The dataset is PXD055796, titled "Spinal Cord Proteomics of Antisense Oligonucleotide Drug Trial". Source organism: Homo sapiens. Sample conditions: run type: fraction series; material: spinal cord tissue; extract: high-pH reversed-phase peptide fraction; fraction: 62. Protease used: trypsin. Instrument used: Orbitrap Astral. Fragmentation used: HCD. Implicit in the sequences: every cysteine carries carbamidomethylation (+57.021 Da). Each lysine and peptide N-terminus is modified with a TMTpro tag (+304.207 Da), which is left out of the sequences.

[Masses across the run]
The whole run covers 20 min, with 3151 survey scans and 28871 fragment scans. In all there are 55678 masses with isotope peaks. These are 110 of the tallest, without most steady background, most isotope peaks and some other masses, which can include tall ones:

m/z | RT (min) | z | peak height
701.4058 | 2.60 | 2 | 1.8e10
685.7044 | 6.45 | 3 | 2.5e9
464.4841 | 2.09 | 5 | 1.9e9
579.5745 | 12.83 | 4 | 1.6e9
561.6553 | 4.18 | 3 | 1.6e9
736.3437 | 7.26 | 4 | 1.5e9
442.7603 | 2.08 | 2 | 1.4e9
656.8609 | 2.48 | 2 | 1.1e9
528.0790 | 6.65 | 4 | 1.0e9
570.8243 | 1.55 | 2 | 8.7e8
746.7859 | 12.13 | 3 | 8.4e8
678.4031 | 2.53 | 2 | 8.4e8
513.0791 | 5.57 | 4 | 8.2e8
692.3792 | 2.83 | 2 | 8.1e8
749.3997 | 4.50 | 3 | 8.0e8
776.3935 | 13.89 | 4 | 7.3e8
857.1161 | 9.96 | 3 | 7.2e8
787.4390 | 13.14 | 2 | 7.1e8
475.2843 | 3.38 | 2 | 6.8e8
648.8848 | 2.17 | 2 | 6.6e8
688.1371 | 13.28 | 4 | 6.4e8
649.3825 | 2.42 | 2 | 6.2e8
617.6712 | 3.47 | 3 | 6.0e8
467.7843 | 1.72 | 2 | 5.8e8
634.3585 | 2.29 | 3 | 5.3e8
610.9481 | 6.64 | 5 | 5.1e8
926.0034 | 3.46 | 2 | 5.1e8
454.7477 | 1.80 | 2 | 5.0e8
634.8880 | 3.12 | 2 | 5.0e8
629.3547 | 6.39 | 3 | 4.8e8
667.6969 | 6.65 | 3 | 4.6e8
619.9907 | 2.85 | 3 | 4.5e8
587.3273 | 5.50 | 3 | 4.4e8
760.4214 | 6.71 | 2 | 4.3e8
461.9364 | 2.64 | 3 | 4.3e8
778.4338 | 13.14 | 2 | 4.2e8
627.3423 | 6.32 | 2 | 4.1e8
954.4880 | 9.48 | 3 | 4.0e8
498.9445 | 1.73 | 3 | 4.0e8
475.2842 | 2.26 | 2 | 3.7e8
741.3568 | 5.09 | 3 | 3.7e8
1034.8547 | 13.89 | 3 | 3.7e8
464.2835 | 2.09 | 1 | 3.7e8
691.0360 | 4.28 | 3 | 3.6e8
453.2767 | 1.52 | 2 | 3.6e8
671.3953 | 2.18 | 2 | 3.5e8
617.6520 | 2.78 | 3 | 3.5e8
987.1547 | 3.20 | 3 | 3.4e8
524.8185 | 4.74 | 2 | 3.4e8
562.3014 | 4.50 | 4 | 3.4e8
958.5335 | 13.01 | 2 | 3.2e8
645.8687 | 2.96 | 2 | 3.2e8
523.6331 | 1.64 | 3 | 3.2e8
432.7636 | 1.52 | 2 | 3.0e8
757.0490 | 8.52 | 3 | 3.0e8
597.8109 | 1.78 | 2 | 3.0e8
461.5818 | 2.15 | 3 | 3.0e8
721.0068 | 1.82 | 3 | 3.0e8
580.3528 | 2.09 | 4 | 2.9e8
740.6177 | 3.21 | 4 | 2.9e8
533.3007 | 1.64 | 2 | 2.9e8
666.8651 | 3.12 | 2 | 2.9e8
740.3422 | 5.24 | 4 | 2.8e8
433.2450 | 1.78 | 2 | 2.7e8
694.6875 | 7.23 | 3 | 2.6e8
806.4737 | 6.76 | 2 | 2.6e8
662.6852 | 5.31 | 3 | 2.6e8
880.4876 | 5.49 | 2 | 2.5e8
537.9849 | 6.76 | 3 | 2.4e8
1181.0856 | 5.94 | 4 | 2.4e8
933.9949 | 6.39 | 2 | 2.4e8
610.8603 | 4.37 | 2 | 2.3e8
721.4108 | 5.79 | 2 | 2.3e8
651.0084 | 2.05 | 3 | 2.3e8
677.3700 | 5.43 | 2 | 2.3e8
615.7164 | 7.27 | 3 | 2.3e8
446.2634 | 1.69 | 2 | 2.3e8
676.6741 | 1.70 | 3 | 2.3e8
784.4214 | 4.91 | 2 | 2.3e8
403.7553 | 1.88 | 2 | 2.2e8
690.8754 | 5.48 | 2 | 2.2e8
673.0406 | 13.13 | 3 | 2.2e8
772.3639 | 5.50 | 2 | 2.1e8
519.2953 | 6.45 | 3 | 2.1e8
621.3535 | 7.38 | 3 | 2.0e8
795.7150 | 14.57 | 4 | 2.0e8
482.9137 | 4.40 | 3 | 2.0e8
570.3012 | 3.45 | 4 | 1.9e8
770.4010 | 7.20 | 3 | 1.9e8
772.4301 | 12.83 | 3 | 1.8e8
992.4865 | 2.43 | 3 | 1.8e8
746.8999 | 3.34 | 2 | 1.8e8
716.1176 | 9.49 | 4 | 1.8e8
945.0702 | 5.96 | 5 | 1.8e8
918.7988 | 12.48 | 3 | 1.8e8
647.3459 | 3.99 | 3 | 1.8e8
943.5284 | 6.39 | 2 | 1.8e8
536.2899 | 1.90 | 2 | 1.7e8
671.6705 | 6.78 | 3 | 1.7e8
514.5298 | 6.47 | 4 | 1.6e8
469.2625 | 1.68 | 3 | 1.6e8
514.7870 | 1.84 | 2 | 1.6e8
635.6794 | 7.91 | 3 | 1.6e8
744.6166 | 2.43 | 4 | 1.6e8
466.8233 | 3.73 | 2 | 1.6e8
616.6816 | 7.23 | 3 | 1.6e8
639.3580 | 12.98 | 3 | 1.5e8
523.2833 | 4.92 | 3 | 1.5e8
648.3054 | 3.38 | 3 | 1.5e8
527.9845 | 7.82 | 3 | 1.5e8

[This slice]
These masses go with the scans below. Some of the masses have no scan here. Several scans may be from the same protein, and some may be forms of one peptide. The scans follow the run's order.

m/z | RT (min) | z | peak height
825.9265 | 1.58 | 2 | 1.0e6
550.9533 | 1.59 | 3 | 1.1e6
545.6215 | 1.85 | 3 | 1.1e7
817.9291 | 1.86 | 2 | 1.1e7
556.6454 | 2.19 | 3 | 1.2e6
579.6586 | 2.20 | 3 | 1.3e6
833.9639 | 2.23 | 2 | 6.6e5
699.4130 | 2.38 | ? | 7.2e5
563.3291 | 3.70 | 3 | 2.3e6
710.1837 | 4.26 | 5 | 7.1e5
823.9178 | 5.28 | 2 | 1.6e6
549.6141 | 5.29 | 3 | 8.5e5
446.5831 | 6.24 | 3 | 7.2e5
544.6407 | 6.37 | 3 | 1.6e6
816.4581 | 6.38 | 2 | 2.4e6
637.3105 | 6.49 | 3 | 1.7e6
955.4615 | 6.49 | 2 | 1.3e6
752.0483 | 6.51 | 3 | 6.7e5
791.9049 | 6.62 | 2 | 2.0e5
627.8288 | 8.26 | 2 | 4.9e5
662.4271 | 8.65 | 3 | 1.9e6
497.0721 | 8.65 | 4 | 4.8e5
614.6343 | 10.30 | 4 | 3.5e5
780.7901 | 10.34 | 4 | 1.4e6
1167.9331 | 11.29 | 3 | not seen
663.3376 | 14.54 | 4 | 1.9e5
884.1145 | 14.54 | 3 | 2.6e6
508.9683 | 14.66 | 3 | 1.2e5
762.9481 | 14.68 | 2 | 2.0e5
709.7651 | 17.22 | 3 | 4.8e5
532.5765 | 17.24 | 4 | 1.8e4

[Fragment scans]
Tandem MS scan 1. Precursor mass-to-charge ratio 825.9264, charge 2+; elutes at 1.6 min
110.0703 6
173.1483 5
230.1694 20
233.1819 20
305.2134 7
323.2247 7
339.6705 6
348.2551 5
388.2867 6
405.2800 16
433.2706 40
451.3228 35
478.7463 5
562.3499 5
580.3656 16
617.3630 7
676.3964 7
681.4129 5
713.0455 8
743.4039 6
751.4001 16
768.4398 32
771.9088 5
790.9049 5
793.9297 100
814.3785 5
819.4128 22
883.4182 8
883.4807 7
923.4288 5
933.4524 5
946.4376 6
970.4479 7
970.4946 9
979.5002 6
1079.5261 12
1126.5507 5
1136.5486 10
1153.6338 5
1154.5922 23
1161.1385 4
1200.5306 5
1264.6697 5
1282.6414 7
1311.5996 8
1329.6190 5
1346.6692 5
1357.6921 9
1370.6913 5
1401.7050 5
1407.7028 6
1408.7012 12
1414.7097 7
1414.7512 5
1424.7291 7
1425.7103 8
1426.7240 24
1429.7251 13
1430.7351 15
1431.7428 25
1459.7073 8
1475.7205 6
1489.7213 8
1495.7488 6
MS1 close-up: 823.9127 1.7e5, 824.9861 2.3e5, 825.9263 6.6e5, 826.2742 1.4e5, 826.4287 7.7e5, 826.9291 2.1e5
Suggested sequence: QM[Oxidation]TSDSTEK (prob. 0.99)
Source protein: a variant or close relative of Breast carcinoma-amplified sequence 1 (BCAS1, O75363)
Assignments:
451.3228  y1
580.3656  y2
681.4129  y3
768.4398  y4
883.4807  y5
970.4946  y6
433.2706  b1
883.4182  b5
970.4479  b6
1200.5306  b8
562.3499  y2-H2O
1154.5922  y8-CH4SO
617.3630  b3-CH4SO
819.4128  b5-CH4SO
1136.5486  b8-CH4SO
405.2800  a1
793.9297  precursor-CH4SO++
305.2134  intact tag

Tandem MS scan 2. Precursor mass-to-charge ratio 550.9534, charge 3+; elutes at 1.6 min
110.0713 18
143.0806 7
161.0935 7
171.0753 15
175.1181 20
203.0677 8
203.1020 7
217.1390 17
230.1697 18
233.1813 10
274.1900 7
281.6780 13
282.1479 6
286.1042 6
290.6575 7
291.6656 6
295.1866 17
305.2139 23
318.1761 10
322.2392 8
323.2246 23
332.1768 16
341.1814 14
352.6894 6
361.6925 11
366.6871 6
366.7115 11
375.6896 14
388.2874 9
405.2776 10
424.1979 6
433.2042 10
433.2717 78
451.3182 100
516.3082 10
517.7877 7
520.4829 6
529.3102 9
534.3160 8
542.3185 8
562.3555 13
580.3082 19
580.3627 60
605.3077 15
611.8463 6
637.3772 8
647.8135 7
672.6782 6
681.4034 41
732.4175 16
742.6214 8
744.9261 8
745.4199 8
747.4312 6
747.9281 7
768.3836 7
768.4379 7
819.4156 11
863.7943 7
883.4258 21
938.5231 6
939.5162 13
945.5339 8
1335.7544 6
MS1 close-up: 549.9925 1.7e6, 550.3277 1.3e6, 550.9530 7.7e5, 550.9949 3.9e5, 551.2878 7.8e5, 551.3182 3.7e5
The same neutral mass as scan 1, at another charge and at about the same time. Recurring here: scan 1's b1, b5, y1, y2, y3 and y4.
Suggested sequence: QM[Oxidation]TSDSTEK (prob. 0.99)
Source protein: a variant or close relative of Breast carcinoma-amplified sequence 1 (BCAS1, O75363)
Assignments:
451.3182  y1
580.3627  y2
681.4034  y3
768.4379  y4
433.2717  b1
580.3082  b2
768.3836  b4
883.4258  b5
562.3555  y2-H2O
281.6780  y2-H2O++
516.3082  b2-CH4SO
819.4156  b5-CH4SO
405.2776  a1
203.0677  internal SD
305.2139  intact tag

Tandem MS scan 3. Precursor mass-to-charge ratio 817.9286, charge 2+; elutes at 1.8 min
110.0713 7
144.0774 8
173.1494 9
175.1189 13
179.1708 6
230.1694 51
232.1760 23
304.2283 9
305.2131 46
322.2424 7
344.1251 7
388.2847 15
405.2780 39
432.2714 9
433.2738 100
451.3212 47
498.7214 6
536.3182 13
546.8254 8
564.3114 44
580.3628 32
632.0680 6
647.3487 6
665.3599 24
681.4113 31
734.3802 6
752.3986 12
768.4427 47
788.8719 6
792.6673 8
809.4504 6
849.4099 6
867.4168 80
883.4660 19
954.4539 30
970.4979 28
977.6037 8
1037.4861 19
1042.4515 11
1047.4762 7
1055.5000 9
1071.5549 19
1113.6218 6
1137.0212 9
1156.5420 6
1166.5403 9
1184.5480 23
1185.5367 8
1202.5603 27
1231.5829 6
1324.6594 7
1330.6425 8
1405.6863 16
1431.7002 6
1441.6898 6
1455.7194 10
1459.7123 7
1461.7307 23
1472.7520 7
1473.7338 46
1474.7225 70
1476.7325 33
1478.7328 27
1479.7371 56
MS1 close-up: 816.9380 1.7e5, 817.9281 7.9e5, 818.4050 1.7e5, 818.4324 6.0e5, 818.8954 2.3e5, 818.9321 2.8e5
Compared with scan 1, the neutral mass is about 16.00 Da lighter. The peaks in common include that scan's b1, y1, y2, y3, y4, y5 and y6. Moved by the same mass: that scan's b5 to 867.4168, b6 to 954.4539, b8 to 1184.5480.
Suggested sequence: QMTSDSTEK (prob. 0.99)
Source protein: a variant or close relative of Breast carcinoma-amplified sequence 1 (BCAS1, O75363)
Assignments:
451.3212  y1
580.3628  y2
681.4113  y3
768.4427  y4
883.4660  y5
970.4979  y6
1071.5549  y7
433.2738  b1
564.3114  b2
665.3599  b3
752.3986  b4
867.4168  b5
954.4539  b6
1055.5000  b7
1184.5480  b8
647.3487  b3-H2O
734.3802  b4-H2O
849.4099  b5-H2O
1037.4861  b7-H2O
1166.5403  b8-H2O
405.2780  a1
536.3182  a2
1156.5420  a8
305.2131  intact tag

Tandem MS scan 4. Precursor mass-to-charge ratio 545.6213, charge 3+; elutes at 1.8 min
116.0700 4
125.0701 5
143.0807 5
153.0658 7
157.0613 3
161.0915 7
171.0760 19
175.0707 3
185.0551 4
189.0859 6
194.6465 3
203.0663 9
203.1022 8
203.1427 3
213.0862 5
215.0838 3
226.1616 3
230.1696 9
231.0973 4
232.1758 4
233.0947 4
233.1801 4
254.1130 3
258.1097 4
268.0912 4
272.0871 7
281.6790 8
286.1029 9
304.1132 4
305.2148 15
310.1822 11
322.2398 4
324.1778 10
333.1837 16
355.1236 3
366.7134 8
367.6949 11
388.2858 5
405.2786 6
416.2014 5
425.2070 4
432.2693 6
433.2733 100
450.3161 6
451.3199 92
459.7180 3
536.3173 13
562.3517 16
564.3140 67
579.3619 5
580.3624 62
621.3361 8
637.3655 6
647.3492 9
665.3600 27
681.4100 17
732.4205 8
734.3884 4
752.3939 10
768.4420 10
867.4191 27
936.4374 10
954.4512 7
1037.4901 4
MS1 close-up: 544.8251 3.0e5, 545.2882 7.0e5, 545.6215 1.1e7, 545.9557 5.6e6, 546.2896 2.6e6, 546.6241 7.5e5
The same neutral mass as scan 3, at another charge and at about the same time. Recurring here: that scan's b3, b4, b5, b6, y1, y2, y3 and y4.
Suggested sequence: QMTSDSTEK (prob. 0.99)
Source protein: a variant or close relative of Breast carcinoma-amplified sequence 1 (BCAS1, O75363)
Assignments:
451.3199  y1
226.1616  y1++
580.3624  y2
681.4100  y3
768.4420  y4
433.2733  b1
564.3140  b2
665.3600  b3
752.3939  b4
867.4191  b5
954.4512  b6
562.3517  y2-H2O
281.6790  y2-H2O++
647.3492  b3-H2O
734.3884  b4-H2O
936.4374  b6-H2O
1037.4901  b7-H2O
405.2786  a1
536.3173  a2
637.3655  a3
161.0915  internal TS-CO
171.0760  internal TS-H2O
175.0707  internal SD-CO
185.0551  internal SD-H2O
189.0859  internal TS
203.0663  internal SD
203.1022  internal TE-CO
213.0862  internal TE-H2O
215.0838  internal MT-H2O
231.0973  internal TE
233.0947  internal MT
286.1029  internal TSD-H2O
304.1132  internal TSD
305.2148  intact tag

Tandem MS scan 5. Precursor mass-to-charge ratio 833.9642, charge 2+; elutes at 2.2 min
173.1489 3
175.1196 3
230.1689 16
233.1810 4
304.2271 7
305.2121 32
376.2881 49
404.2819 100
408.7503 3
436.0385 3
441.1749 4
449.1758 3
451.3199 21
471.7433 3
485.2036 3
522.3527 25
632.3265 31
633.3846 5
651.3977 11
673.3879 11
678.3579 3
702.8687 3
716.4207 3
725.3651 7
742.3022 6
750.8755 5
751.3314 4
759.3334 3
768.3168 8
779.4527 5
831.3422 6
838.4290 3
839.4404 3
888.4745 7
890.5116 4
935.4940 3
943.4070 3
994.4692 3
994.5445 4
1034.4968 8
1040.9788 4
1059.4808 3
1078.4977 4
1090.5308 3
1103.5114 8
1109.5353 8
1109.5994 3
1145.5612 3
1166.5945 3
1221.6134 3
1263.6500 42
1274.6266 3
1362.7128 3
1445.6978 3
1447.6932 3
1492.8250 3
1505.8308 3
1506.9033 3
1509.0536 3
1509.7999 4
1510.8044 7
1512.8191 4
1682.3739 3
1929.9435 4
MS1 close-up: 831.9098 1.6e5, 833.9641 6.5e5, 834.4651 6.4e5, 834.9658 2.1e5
Suggested sequence: VPGDSQQEAK (prob. 0.99)
Source protein: Breast carcinoma-amplified sequence 1 (BCAS1, O75363)
Assignments:
451.3199  y1
522.3527  y2
651.3977  y3
779.4527  y4
994.5445  y6
1166.5945  y8
1263.6500  y9
632.3265  y9++
404.2819  b1
673.3879  b4
888.4745  b6
1145.5612  b8
633.3846  y3-H2O
376.2881  a1
305.2121  intact tag

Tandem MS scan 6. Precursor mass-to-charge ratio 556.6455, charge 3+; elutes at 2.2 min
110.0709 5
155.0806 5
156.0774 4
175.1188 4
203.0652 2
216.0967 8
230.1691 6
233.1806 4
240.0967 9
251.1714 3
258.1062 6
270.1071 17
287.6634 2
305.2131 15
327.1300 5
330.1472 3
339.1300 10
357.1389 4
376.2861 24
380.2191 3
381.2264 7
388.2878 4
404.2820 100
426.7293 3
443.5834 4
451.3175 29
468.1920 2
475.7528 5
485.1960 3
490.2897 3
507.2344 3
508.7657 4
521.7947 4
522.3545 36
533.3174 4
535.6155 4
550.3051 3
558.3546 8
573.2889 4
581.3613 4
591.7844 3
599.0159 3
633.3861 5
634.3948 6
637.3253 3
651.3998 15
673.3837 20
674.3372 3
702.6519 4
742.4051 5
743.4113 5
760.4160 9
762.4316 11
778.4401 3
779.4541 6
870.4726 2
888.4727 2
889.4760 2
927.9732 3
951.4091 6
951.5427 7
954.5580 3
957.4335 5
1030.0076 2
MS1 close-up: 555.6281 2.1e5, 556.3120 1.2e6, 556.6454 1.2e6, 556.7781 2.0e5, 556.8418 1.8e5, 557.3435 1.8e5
Suggested sequence: VPGDSQQEAK isolated at M+1 (prob. 0.99)
Source protein: Breast carcinoma-amplified sequence 1 (BCAS1, O75363)
Assignments:
451.3175  y1
522.3545  y2
651.3998  y3
779.4541  y4
404.2820  b1
558.3546  b3
673.3837  b4
760.4160  b5
888.4727  b6
633.3861  y3-H2O
762.4316  y4-NH3
381.2264  y4-H2O++
742.4051  b5-H2O
870.4726  b6-H2O
376.2861  a1
550.3051  precursor-H2O+++
155.0806  internal PG
203.0652  internal DS
216.0967  internal SQ
240.0967  internal QE-H2O
258.1062  internal QE
270.1071  internal PGD
357.1389  internal PGDS
485.1960  internal PGDSQ
305.2131  intact tag
634.3948  y3-H2O iso1
743.4113  b5-H2O iso1
889.4760  b6 iso1

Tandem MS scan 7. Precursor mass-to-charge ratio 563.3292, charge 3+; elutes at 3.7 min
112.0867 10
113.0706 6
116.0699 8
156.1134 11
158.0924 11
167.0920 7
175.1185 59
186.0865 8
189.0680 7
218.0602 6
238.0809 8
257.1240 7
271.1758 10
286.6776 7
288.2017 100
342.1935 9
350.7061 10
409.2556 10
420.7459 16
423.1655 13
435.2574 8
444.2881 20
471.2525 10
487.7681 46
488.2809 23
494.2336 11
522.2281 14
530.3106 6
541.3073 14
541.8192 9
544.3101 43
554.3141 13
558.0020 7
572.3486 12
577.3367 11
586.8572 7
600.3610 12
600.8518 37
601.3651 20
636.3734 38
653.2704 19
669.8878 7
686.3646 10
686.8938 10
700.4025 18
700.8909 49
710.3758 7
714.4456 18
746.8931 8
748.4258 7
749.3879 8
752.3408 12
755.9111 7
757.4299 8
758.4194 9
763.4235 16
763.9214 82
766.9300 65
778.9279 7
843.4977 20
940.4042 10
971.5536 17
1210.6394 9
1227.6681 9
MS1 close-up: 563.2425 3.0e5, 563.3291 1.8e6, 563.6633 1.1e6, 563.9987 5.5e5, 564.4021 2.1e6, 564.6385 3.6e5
Suggested sequence: RQQQELIAELR (prob. 0.99)
Source protein: Formin-like protein 2 (FMNL2, Q96PY5)
Assignments:
175.1185  y1
288.2017  y2
488.2809  y4
601.3651  y5
714.4456  y6
843.4977  y7
971.5536  y8
1227.6681  y10
487.7681  b5++
544.3101  b6++
600.8518  b7++
636.3734  b8++
700.8909  b9++
757.4299  b10++
158.0924  y1-NH3
271.1758  y2-NH3
471.2525  y4-NH3
541.3073  y9-H2O++
1210.6394  y10-NH3
572.3486  b2-NH3
286.6776  b2-NH3++
700.4025  b3-NH3
350.7061  b3-NH3++
748.4258  b10-H2O++
257.1240  internal QQ
112.0867  Imm-R-NH3

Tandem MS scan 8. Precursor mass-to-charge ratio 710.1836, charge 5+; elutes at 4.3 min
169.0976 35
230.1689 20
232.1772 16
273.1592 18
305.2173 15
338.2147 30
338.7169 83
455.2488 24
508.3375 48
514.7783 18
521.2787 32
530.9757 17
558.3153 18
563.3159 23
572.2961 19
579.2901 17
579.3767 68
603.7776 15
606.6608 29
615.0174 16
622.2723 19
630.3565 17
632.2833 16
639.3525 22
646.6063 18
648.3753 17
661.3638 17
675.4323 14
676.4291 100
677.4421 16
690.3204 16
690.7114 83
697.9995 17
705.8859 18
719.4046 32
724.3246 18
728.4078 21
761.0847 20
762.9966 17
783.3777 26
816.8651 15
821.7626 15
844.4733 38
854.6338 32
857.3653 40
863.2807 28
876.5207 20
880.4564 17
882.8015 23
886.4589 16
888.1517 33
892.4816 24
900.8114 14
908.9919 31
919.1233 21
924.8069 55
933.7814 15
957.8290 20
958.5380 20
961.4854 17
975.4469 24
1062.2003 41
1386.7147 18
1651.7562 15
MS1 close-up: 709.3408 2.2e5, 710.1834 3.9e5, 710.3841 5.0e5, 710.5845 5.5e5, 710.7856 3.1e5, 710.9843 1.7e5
Suggested sequence: RAEHQDKVDEVPGLSGQSDDVPAGK (prob. 0.90)
Source protein: Breast carcinoma-amplified sequence 1 (BCAS1, O75363)
Assignments:
508.3375  y2
579.3767  y3
676.4291  y4
338.7169  y4++
521.2787  b6++
844.4733  b9++
563.3159  b9+++
908.9919  b10++
958.5380  b11++
639.3525  b11+++
690.7114  b13+++
728.4078  b14+++
886.4589  b19+++
1386.7147  b20++
924.8069  b20+++
957.8290  b21+++
455.2488  b5-NH3++
169.0976  internal PA

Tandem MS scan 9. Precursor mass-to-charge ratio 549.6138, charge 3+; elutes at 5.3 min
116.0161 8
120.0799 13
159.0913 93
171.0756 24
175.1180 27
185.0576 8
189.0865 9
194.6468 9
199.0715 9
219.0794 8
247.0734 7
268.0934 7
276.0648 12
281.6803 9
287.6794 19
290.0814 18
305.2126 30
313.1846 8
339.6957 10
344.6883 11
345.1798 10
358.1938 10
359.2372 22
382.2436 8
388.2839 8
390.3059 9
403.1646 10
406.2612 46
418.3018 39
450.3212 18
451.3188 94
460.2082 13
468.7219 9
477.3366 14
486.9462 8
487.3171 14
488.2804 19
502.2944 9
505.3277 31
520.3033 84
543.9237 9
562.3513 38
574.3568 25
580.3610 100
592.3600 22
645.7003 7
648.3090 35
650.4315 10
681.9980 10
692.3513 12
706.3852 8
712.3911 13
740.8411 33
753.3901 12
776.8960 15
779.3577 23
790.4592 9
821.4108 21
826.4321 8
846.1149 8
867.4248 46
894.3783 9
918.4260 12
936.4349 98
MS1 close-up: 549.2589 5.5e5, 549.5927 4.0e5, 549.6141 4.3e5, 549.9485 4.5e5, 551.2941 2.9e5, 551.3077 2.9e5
Suggested sequence: TNWDDMEK (prob. 0.99)
Source protein: Actin, cytoplasmic 1 (ACTB, P60709) (or a close relative)
Assignments:
451.3188  y1
580.3610  y2
826.4321  y4
406.2612  b1
520.3033  b2
706.3852  b3
821.4108  b4
936.4349  b5
562.3513  y2-H2O
281.6803  y2-H2O++
502.2944  b2-H2O
918.4260  b5-H2O
219.0794  internal DM-CO
247.0734  internal DM
159.0913  Imm-W
305.2126  intact tag

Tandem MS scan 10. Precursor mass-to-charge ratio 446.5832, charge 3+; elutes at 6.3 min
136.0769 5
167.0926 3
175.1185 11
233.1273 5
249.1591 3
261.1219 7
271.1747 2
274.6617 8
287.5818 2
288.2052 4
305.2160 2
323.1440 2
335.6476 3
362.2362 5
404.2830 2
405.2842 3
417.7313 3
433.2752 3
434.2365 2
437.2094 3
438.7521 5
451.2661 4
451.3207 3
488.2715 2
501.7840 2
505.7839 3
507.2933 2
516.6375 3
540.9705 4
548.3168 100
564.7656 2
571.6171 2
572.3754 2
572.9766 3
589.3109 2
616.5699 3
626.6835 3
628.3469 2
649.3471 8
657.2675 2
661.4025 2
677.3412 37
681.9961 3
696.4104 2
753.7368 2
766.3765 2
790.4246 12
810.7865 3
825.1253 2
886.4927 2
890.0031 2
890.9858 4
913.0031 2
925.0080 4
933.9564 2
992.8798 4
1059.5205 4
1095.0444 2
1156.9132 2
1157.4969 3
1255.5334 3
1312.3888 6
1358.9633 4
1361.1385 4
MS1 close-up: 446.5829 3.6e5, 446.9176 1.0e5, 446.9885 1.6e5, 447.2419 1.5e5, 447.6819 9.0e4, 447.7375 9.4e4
Suggested sequence: GADELPYLR (prob. 0.99)
Source protein: 6-phosphofructo-2-kinase/fructose-2,6-bisphosphatase 2 (PFKFB2, O60825)
Assignments:
175.1185  y1
288.2052  y2
451.2661  y3
548.3168  y4
274.6617  y4++
661.4025  y5
362.2362  b1
433.2752  b2
677.3412  b4
790.4246  b5
271.1747  y2-NH3
434.2365  y3-NH3
649.3471  a4
233.1273  internal PY-CO
261.1219  internal PY
136.0769  Imm-Y
305.2160  intact tag

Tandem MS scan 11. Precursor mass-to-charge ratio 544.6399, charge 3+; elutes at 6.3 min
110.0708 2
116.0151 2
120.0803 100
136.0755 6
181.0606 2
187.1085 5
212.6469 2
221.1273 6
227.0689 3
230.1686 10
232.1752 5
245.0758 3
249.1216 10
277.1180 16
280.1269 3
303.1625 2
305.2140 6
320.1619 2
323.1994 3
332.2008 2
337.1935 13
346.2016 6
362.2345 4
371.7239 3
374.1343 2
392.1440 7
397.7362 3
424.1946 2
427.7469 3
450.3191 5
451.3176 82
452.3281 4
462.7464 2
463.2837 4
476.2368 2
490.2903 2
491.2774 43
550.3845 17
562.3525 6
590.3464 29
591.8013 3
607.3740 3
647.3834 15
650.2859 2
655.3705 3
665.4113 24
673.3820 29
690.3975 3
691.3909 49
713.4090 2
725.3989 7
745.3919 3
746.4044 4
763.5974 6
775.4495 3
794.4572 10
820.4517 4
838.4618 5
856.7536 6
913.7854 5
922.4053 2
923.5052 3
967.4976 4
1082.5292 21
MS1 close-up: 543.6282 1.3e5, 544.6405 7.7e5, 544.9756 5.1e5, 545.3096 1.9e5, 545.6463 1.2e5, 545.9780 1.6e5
Suggested sequence: GEVTFEDVK (prob. 0.99)
Source protein: Electrogenic aspartate/glutamate antiporter SLC25A13, mitochondrial (SLC25A13, Q9UJS0)
Assignments:
451.3176  y1
550.3845  y2
665.4113  y3
794.4572  y4
397.7362  y4++
362.2345  b1
491.2774  b2
590.3464  b3
691.3909  b4
838.4618  b5
967.4976  b6
1082.5292  b7
923.5052  y5-H2O
462.7464  y5-NH3++
673.3820  b4-H2O
820.4517  b5-H2O
463.2837  a2
562.3525  a3
221.1273  internal TF-CO
245.0758  internal ED
249.1216  internal TF
277.1180  internal FE
374.1343  internal FED-H2O
392.1440  internal FED
120.0803  Imm-F
305.2140  intact tag

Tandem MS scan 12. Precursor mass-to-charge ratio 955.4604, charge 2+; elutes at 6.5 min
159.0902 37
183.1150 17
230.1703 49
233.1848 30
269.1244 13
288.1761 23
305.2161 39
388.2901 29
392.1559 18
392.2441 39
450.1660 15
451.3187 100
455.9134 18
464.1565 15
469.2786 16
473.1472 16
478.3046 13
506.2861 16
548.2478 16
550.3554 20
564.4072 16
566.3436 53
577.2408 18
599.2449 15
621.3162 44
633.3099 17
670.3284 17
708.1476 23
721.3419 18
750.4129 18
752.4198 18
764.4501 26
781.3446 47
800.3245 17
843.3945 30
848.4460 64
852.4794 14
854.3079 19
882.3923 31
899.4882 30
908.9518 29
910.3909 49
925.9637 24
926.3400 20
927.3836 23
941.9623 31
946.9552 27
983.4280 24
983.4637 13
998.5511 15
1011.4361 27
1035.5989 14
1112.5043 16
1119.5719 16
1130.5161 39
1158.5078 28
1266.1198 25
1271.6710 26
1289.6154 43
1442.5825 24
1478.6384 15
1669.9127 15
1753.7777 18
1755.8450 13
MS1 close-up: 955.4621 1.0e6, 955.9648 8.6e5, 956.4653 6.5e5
Suggested sequence: SNDCETFWDK (prob. 0.99)
Source protein: C-type mannose receptor 2 (MRC2, Q9UBG0)
Assignments:
451.3187  y1
566.3436  y2
752.4198  y3
899.4882  y4
1289.6154  y7
392.2441  b1
506.2861  b2
621.3162  b3
781.3446  b4
910.3909  b5
1011.4361  b6
1158.5078  b7
1442.5825  b9-NH3
882.3923  a5
946.9552  precursor-NH3++
159.0902  Imm-W
305.2161  intact tag

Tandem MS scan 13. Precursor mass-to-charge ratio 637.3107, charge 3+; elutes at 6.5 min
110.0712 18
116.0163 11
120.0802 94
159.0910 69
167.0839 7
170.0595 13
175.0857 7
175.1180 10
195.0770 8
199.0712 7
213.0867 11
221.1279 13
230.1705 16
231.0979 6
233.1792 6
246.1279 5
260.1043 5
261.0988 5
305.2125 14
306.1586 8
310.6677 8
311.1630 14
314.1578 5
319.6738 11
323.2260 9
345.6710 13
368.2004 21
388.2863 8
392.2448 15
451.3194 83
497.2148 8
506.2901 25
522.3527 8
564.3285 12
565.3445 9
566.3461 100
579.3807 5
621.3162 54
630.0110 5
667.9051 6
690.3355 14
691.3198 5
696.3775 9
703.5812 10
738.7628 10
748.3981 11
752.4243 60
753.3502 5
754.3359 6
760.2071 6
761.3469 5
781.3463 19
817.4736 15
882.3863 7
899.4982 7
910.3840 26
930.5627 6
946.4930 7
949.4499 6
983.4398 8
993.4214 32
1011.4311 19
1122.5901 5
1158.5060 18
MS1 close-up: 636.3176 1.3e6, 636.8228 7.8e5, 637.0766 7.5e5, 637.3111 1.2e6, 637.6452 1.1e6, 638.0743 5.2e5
The same neutral mass as scan 12, in a different charge state and at about the same time. The peaks in common include scan 12's b4, b5, b6, b7, y1, y2, y3 and y4.
Suggested sequence: SNDCETFWDK (prob. 0.99)
Source protein: C-type mannose receptor 2 (MRC2, Q9UBG0)
Assignments:
451.3194  y1
566.3461  y2
752.4243  y3
899.4982  y4
392.2448  b1
506.2901  b2
621.3162  b3
781.3463  b4
910.3840  b5
1011.4311  b6
1158.5060  b7
368.2004  y3-NH3++
993.4214  b6-H2O
753.3502  a4
983.4398  a6
213.0867  internal ET-H2O
231.0979  internal ET
120.0802  Imm-F
159.0910  Imm-W
305.2125  intact tag

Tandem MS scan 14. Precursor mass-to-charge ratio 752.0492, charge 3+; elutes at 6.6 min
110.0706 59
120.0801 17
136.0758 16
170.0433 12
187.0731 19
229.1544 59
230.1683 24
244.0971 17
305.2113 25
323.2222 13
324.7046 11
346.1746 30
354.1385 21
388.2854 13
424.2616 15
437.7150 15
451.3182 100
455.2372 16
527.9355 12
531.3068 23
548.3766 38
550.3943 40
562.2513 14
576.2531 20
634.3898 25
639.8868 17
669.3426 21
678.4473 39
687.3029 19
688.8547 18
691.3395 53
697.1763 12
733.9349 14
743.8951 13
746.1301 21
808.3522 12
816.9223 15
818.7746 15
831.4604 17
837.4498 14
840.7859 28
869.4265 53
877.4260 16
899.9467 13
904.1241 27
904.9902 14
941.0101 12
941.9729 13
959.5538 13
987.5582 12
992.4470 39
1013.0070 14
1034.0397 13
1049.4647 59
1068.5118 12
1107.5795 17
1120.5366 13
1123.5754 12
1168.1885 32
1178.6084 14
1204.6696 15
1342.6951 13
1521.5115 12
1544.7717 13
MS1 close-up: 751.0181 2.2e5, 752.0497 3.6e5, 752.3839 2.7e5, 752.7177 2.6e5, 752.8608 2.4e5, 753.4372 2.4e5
Suggested sequence: PECWDGVGEGNAGAVK (prob. 0.99)
Source protein: Isoform 7 of Protein NDRG4 (NDRG4, Q9ULP0-7)
Assignments:
451.3182  y1
550.3943  y2
678.4473  y4
531.3068  b2
691.3395  b3
877.4260  b4
992.4470  b5
1049.4647  b6

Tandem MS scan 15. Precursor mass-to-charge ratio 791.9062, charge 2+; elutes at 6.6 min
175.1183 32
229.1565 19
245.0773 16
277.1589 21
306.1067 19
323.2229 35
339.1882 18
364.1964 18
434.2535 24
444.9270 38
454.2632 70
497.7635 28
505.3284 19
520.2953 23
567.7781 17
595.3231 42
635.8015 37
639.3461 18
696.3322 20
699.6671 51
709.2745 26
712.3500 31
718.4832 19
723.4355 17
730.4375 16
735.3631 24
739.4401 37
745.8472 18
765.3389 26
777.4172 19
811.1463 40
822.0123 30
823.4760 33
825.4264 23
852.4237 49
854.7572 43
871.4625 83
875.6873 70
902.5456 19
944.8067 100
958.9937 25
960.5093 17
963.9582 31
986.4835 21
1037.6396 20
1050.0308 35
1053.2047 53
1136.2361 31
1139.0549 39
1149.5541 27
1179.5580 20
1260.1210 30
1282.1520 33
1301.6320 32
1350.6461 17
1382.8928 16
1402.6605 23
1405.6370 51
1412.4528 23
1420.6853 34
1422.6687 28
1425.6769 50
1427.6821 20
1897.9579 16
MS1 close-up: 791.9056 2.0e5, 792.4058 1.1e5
Suggested sequence: EYDIYVSYAR (prob. 0.90)
Source protein: Interleukin-1 receptor accessory protein (IL1RAP, Q9NPH3)
Assignments:
175.1183  y1
595.3231  y5
871.4625  y7
986.4835  y8
1149.5541  y9
434.2535  b1
712.3500  b3
825.4264  b4

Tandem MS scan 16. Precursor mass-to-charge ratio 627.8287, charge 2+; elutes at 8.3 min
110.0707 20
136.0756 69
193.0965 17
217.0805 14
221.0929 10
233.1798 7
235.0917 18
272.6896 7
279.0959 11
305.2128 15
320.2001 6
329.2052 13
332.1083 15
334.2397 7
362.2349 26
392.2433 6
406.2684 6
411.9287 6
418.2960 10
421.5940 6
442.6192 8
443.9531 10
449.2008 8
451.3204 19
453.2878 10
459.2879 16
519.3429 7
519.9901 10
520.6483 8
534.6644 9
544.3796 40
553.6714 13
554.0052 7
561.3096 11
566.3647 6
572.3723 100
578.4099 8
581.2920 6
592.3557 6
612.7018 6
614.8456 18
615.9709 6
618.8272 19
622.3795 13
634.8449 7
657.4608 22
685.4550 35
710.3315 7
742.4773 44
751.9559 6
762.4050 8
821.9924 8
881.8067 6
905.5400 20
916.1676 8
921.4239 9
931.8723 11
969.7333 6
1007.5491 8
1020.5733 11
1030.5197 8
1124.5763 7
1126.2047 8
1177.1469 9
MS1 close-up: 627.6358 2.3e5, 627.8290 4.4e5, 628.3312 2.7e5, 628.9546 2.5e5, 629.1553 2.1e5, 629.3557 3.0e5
Suggested sequence: GPILGYDTD (prob. 0.99)
Source protein: Methionine synthase (MTR, Q99707)
Assignments:
235.0917  y2
362.2349  b1
459.2879  b2
572.3723  b3
685.4550  b4
742.4773  b5
905.5400  b6
1020.5733  b7
217.0805  y2-H2O
332.1083  y3-H2O
334.2397  a1
544.3796  a3
657.4608  a4
618.8272  precursor-H2O++
193.0965  internal GY-CO
221.0929  internal GY
279.0959  internal YD
449.2008  internal LGYD
136.0756  Imm-Y
305.2128  intact tag

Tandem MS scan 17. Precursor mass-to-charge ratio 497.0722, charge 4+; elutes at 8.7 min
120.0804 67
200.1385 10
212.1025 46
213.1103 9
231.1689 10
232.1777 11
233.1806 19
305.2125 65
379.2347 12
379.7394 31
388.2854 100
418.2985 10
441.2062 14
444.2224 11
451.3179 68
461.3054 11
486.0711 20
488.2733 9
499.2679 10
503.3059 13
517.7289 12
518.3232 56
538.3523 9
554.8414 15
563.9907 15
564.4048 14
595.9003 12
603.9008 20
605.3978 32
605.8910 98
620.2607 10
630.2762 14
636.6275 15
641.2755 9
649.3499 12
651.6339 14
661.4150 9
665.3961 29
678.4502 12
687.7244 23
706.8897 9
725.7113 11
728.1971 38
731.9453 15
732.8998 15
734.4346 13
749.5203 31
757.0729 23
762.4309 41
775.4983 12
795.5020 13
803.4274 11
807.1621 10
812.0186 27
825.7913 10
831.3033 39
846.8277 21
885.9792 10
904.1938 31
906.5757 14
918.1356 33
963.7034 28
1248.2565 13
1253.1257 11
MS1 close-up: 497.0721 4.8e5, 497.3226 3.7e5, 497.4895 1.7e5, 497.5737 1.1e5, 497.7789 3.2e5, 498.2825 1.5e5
Suggested sequence: VNFLKPNLK (prob. 0.99)
Source protein: Phosphatidylinositide phosphatase SAC2 (INPP5F, Q9Y2H2)
Assignments:
451.3179  y1
564.4048  y2
678.4502  y3
775.4983  y4
518.3232  b2
665.3961  b3
605.8910  b5++
661.4150  y3-NH3
379.7394  y4-NH3++
595.9003  y5-NH3++
120.0804  Imm-F
305.2125  intact tag

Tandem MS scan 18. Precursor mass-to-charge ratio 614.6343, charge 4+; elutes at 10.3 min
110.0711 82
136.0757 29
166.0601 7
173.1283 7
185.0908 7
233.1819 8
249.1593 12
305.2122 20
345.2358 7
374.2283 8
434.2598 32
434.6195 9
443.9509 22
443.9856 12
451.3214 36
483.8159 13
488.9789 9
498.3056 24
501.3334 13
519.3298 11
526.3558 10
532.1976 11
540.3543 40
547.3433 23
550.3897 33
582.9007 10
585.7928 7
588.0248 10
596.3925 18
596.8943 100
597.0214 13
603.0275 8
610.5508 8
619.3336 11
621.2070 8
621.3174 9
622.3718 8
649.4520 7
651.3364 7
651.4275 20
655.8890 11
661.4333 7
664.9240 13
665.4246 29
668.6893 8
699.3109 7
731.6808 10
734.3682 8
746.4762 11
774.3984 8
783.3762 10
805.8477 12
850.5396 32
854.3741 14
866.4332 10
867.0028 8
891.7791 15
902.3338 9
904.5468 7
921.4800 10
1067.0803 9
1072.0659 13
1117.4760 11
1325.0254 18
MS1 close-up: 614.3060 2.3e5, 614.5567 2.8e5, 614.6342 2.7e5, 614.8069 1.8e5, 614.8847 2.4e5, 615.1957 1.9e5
Suggested sequence: KQTLLHYISNVVK (prob. 0.95)
Source protein: Formin-like protein 2 (FMNL2, Q96PY5)
Assignments:
451.3214  y1
550.3897  y2
649.4520  y3
850.5396  y5
483.8159  b3++
540.3543  b4++
596.8943  b5++
665.4246  b6++
443.9509  b6+++
498.3056  b7+++
603.0275  b10+++
746.4762  y4-NH3
110.0711  Imm-H
136.0757  Imm-Y
305.2122  intact tag

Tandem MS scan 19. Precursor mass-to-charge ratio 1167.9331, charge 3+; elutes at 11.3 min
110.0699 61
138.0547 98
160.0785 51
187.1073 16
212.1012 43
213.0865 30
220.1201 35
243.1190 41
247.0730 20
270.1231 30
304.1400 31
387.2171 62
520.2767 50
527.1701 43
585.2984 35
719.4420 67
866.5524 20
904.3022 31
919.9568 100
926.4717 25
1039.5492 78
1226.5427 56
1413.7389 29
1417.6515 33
Suggested sequence: YEDTLLLEDQPTGENEMVIMRPGNK isolated at M+1 (prob. 0.60)
Source protein: Thioredoxin-interacting protein (TXNIP, Q9H3M7), if the peptide is right
Assignments:
719.4420  y4
926.4717  b5
1039.5492  b6

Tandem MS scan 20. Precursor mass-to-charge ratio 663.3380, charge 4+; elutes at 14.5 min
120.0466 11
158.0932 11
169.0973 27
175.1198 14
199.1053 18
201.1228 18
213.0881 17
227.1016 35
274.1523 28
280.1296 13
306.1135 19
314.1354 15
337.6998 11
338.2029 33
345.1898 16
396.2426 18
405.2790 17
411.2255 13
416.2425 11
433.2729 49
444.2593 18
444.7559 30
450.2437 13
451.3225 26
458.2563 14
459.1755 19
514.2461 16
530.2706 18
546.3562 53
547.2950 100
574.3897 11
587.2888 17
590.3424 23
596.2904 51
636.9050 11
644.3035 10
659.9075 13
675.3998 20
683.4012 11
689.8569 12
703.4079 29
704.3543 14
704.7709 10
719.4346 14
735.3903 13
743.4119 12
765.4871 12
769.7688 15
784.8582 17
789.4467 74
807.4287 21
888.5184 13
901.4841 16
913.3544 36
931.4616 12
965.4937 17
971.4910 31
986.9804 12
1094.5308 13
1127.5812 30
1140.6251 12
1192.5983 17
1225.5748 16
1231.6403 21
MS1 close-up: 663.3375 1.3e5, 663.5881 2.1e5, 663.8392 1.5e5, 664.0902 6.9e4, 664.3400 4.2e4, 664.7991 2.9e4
Suggested sequence: QLENVLDDLDPESAM[Oxidation]LPAGFR (prob. 0.99)
Source protein: Tropomodulin-2 (TMOD2, Q9NZR1)
Assignments:
175.1198  y1
450.2437  y4
547.2950  y5
274.1523  y5++
807.4287  y7
965.4937  y9
1094.5308  y10
596.2904  y11++
931.4616  y17++
433.2729  b1
546.3562  b2
675.3998  b3
789.4467  b4
888.5184  b5
1231.6403  b8
158.0932  y1-NH3
530.2706  y5-NH3
901.4841  y9-CH4SO
1127.5812  y11-CH4SO
587.2888  y11-H2O++
405.2790  a1
169.0973  internal PA
213.0881  internal DP
227.1016  internal PE
306.1135  internal SAM[Oxidation]
314.1354  internal PES
459.1755  internal DDLD

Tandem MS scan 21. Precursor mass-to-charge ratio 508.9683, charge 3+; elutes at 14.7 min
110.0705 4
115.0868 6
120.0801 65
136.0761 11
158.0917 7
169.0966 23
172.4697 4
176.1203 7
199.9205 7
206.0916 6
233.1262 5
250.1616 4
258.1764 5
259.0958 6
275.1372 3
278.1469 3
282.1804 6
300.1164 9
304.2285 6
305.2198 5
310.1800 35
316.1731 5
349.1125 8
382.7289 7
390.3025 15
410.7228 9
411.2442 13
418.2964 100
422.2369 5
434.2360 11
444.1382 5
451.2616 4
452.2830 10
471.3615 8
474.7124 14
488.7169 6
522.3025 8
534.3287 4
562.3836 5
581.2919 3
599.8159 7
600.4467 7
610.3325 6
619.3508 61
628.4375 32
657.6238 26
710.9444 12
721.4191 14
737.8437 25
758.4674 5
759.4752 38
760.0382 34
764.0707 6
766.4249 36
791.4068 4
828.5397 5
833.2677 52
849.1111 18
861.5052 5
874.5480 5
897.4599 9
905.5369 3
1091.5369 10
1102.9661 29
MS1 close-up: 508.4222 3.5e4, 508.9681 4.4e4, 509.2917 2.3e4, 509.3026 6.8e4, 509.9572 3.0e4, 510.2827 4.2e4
Suggested sequence: LPIMFPALYR (prob. 0.99)
Source protein: Serine/threonine-protein phosphatase 2A 56 kDa regulatory subunit delta isoform (PPP2R5D, Q14738)
Assignments:
451.2616  y3
522.3025  y4
619.3508  y5
310.1800  y5++
766.4249  y6
897.4599  y7
418.2964  b1
628.4375  b3
759.4752  b4
158.0917  y1-NH3
434.2360  y3-NH3
390.3025  a1
600.4467  a3
169.0966  internal PA
282.1804  internal PAL
120.0801  Imm-F
136.0761  Imm-Y

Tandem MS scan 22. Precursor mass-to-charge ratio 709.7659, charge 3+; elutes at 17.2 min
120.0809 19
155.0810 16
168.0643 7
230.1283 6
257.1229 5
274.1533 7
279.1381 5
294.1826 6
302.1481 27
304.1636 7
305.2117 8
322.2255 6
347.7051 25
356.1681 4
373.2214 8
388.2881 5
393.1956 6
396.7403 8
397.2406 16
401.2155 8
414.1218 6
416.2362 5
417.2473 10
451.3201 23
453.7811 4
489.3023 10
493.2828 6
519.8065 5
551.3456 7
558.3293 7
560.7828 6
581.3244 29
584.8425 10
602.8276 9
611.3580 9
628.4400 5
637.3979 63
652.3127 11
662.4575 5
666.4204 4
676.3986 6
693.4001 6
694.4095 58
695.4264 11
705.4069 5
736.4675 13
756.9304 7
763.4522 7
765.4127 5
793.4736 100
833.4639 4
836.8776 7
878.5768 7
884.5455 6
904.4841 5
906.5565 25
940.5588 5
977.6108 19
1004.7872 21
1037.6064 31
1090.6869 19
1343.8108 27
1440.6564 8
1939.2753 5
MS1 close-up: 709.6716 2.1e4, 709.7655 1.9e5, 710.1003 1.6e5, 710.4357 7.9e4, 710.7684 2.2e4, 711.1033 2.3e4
Suggested sequence: EFLVLALPGFVWK (prob. 0.99)
Source protein: E3 ubiquitin-protein ligase HECTD3 (HECTD3, Q5T447)
Assignments:
451.3201  y1
637.3979  y2
736.4675  y3
940.5588  y5
1037.6064  y6
581.3244  b2
694.4095  b3
793.4736  b4
906.5565  b5
977.6108  b6
1090.6869  b7
676.3986  b3-H2O
666.4204  a3
155.0810  internal PG
302.1481  internal PGF
304.1636  internal GFV
401.2155  internal PGFV
120.0809  Imm-F
305.2117  intact tag

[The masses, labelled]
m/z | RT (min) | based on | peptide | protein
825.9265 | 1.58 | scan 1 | QM[Oxidation]TSDSTEK | a variant or close relative of BCAS1
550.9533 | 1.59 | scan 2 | QM[Oxidation]TSDSTEK | a variant or close relative of BCAS1
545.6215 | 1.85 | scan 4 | QMTSDSTEK | a variant or close relative of BCAS1
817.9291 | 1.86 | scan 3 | QMTSDSTEK | a variant or close relative of BCAS1
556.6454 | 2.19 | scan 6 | VPGDSQQEAK isolated at M+1 | BCAS1
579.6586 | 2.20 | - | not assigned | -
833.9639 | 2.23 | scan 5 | VPGDSQQEAK | BCAS1
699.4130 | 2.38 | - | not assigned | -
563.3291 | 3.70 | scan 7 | RQQQELIAELR | FMNL2
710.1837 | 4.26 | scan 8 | RAEHQDKVDEVPGLSGQSDDVPAGK | BCAS1
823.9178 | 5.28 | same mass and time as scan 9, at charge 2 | TNWDDMEK | ACTB (or a close relative)
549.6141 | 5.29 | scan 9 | TNWDDMEK | ACTB (or a close relative)
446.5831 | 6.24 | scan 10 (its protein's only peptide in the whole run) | GADELPYLR | PFKFB2 (rests on one peptide)
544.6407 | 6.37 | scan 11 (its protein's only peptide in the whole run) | GEVTFEDVK | SLC25A13 (rests on one peptide)
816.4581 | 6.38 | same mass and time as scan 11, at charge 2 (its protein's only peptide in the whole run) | GEVTFEDVK | SLC25A13 (rests on one peptide)
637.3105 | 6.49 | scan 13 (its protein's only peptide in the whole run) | SNDCETFWDK | MRC2 (rests on one peptide)
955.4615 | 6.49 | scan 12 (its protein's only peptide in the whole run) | SNDCETFWDK | MRC2 (rests on one peptide)
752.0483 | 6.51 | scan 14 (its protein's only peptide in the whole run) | PECWDGVGEGNAGAVK | NDRG4 (rests on one peptide)
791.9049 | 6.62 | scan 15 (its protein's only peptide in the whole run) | EYDIYVSYAR | IL1RAP (rests on one peptide)
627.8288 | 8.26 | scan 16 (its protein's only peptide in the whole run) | GPILGYDTD | MTR (rests on one peptide)
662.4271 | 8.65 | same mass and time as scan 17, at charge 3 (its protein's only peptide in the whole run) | VNFLKPNLK | INPP5F (rests on one peptide)
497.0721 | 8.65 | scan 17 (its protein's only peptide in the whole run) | VNFLKPNLK | INPP5F (rests on one peptide)
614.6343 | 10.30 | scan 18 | KQTLLHYISNVVK | FMNL2
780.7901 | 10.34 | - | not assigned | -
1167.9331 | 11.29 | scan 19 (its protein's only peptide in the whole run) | YEDTLLLEDQPTGENEMVIMRPGNK isolated at M+1 (uncertain) | TXNIP, if the peptide is right (rests on one peptide)
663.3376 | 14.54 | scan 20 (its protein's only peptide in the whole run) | QLENVLDDLDPESAM[Oxidation]LPAGFR | TMOD2 (rests on one peptide)
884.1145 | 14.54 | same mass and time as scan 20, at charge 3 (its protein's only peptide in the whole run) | QLENVLDDLDPESAM[Oxidation]LPAGFR | TMOD2 (rests on one peptide)
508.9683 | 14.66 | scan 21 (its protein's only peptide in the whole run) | LPIMFPALYR | PPP2R5D (rests on one peptide)
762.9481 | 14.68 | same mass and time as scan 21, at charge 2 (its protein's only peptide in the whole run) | LPIMFPALYR | PPP2R5D (rests on one peptide)
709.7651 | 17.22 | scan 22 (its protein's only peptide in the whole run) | EFLVLALPGFVWK | HECTD3 (rests on one peptide)
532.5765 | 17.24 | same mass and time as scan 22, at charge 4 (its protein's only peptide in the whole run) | EFLVLALPGFVWK | HECTD3 (rests on one peptide)

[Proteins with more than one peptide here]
- Scans 1, 2, 3, 4, 5, 6 and 8: 3 peptides of Breast carcinoma-amplified sequence 1 (BCAS1, O75363) or of its close relatives.
- Scans 7 and 18: 2 peptides of Formin-like protein 2 (FMNL2, Q96PY5). These scans cover residues 860-872 and 1023-1033 of its 1086 residues.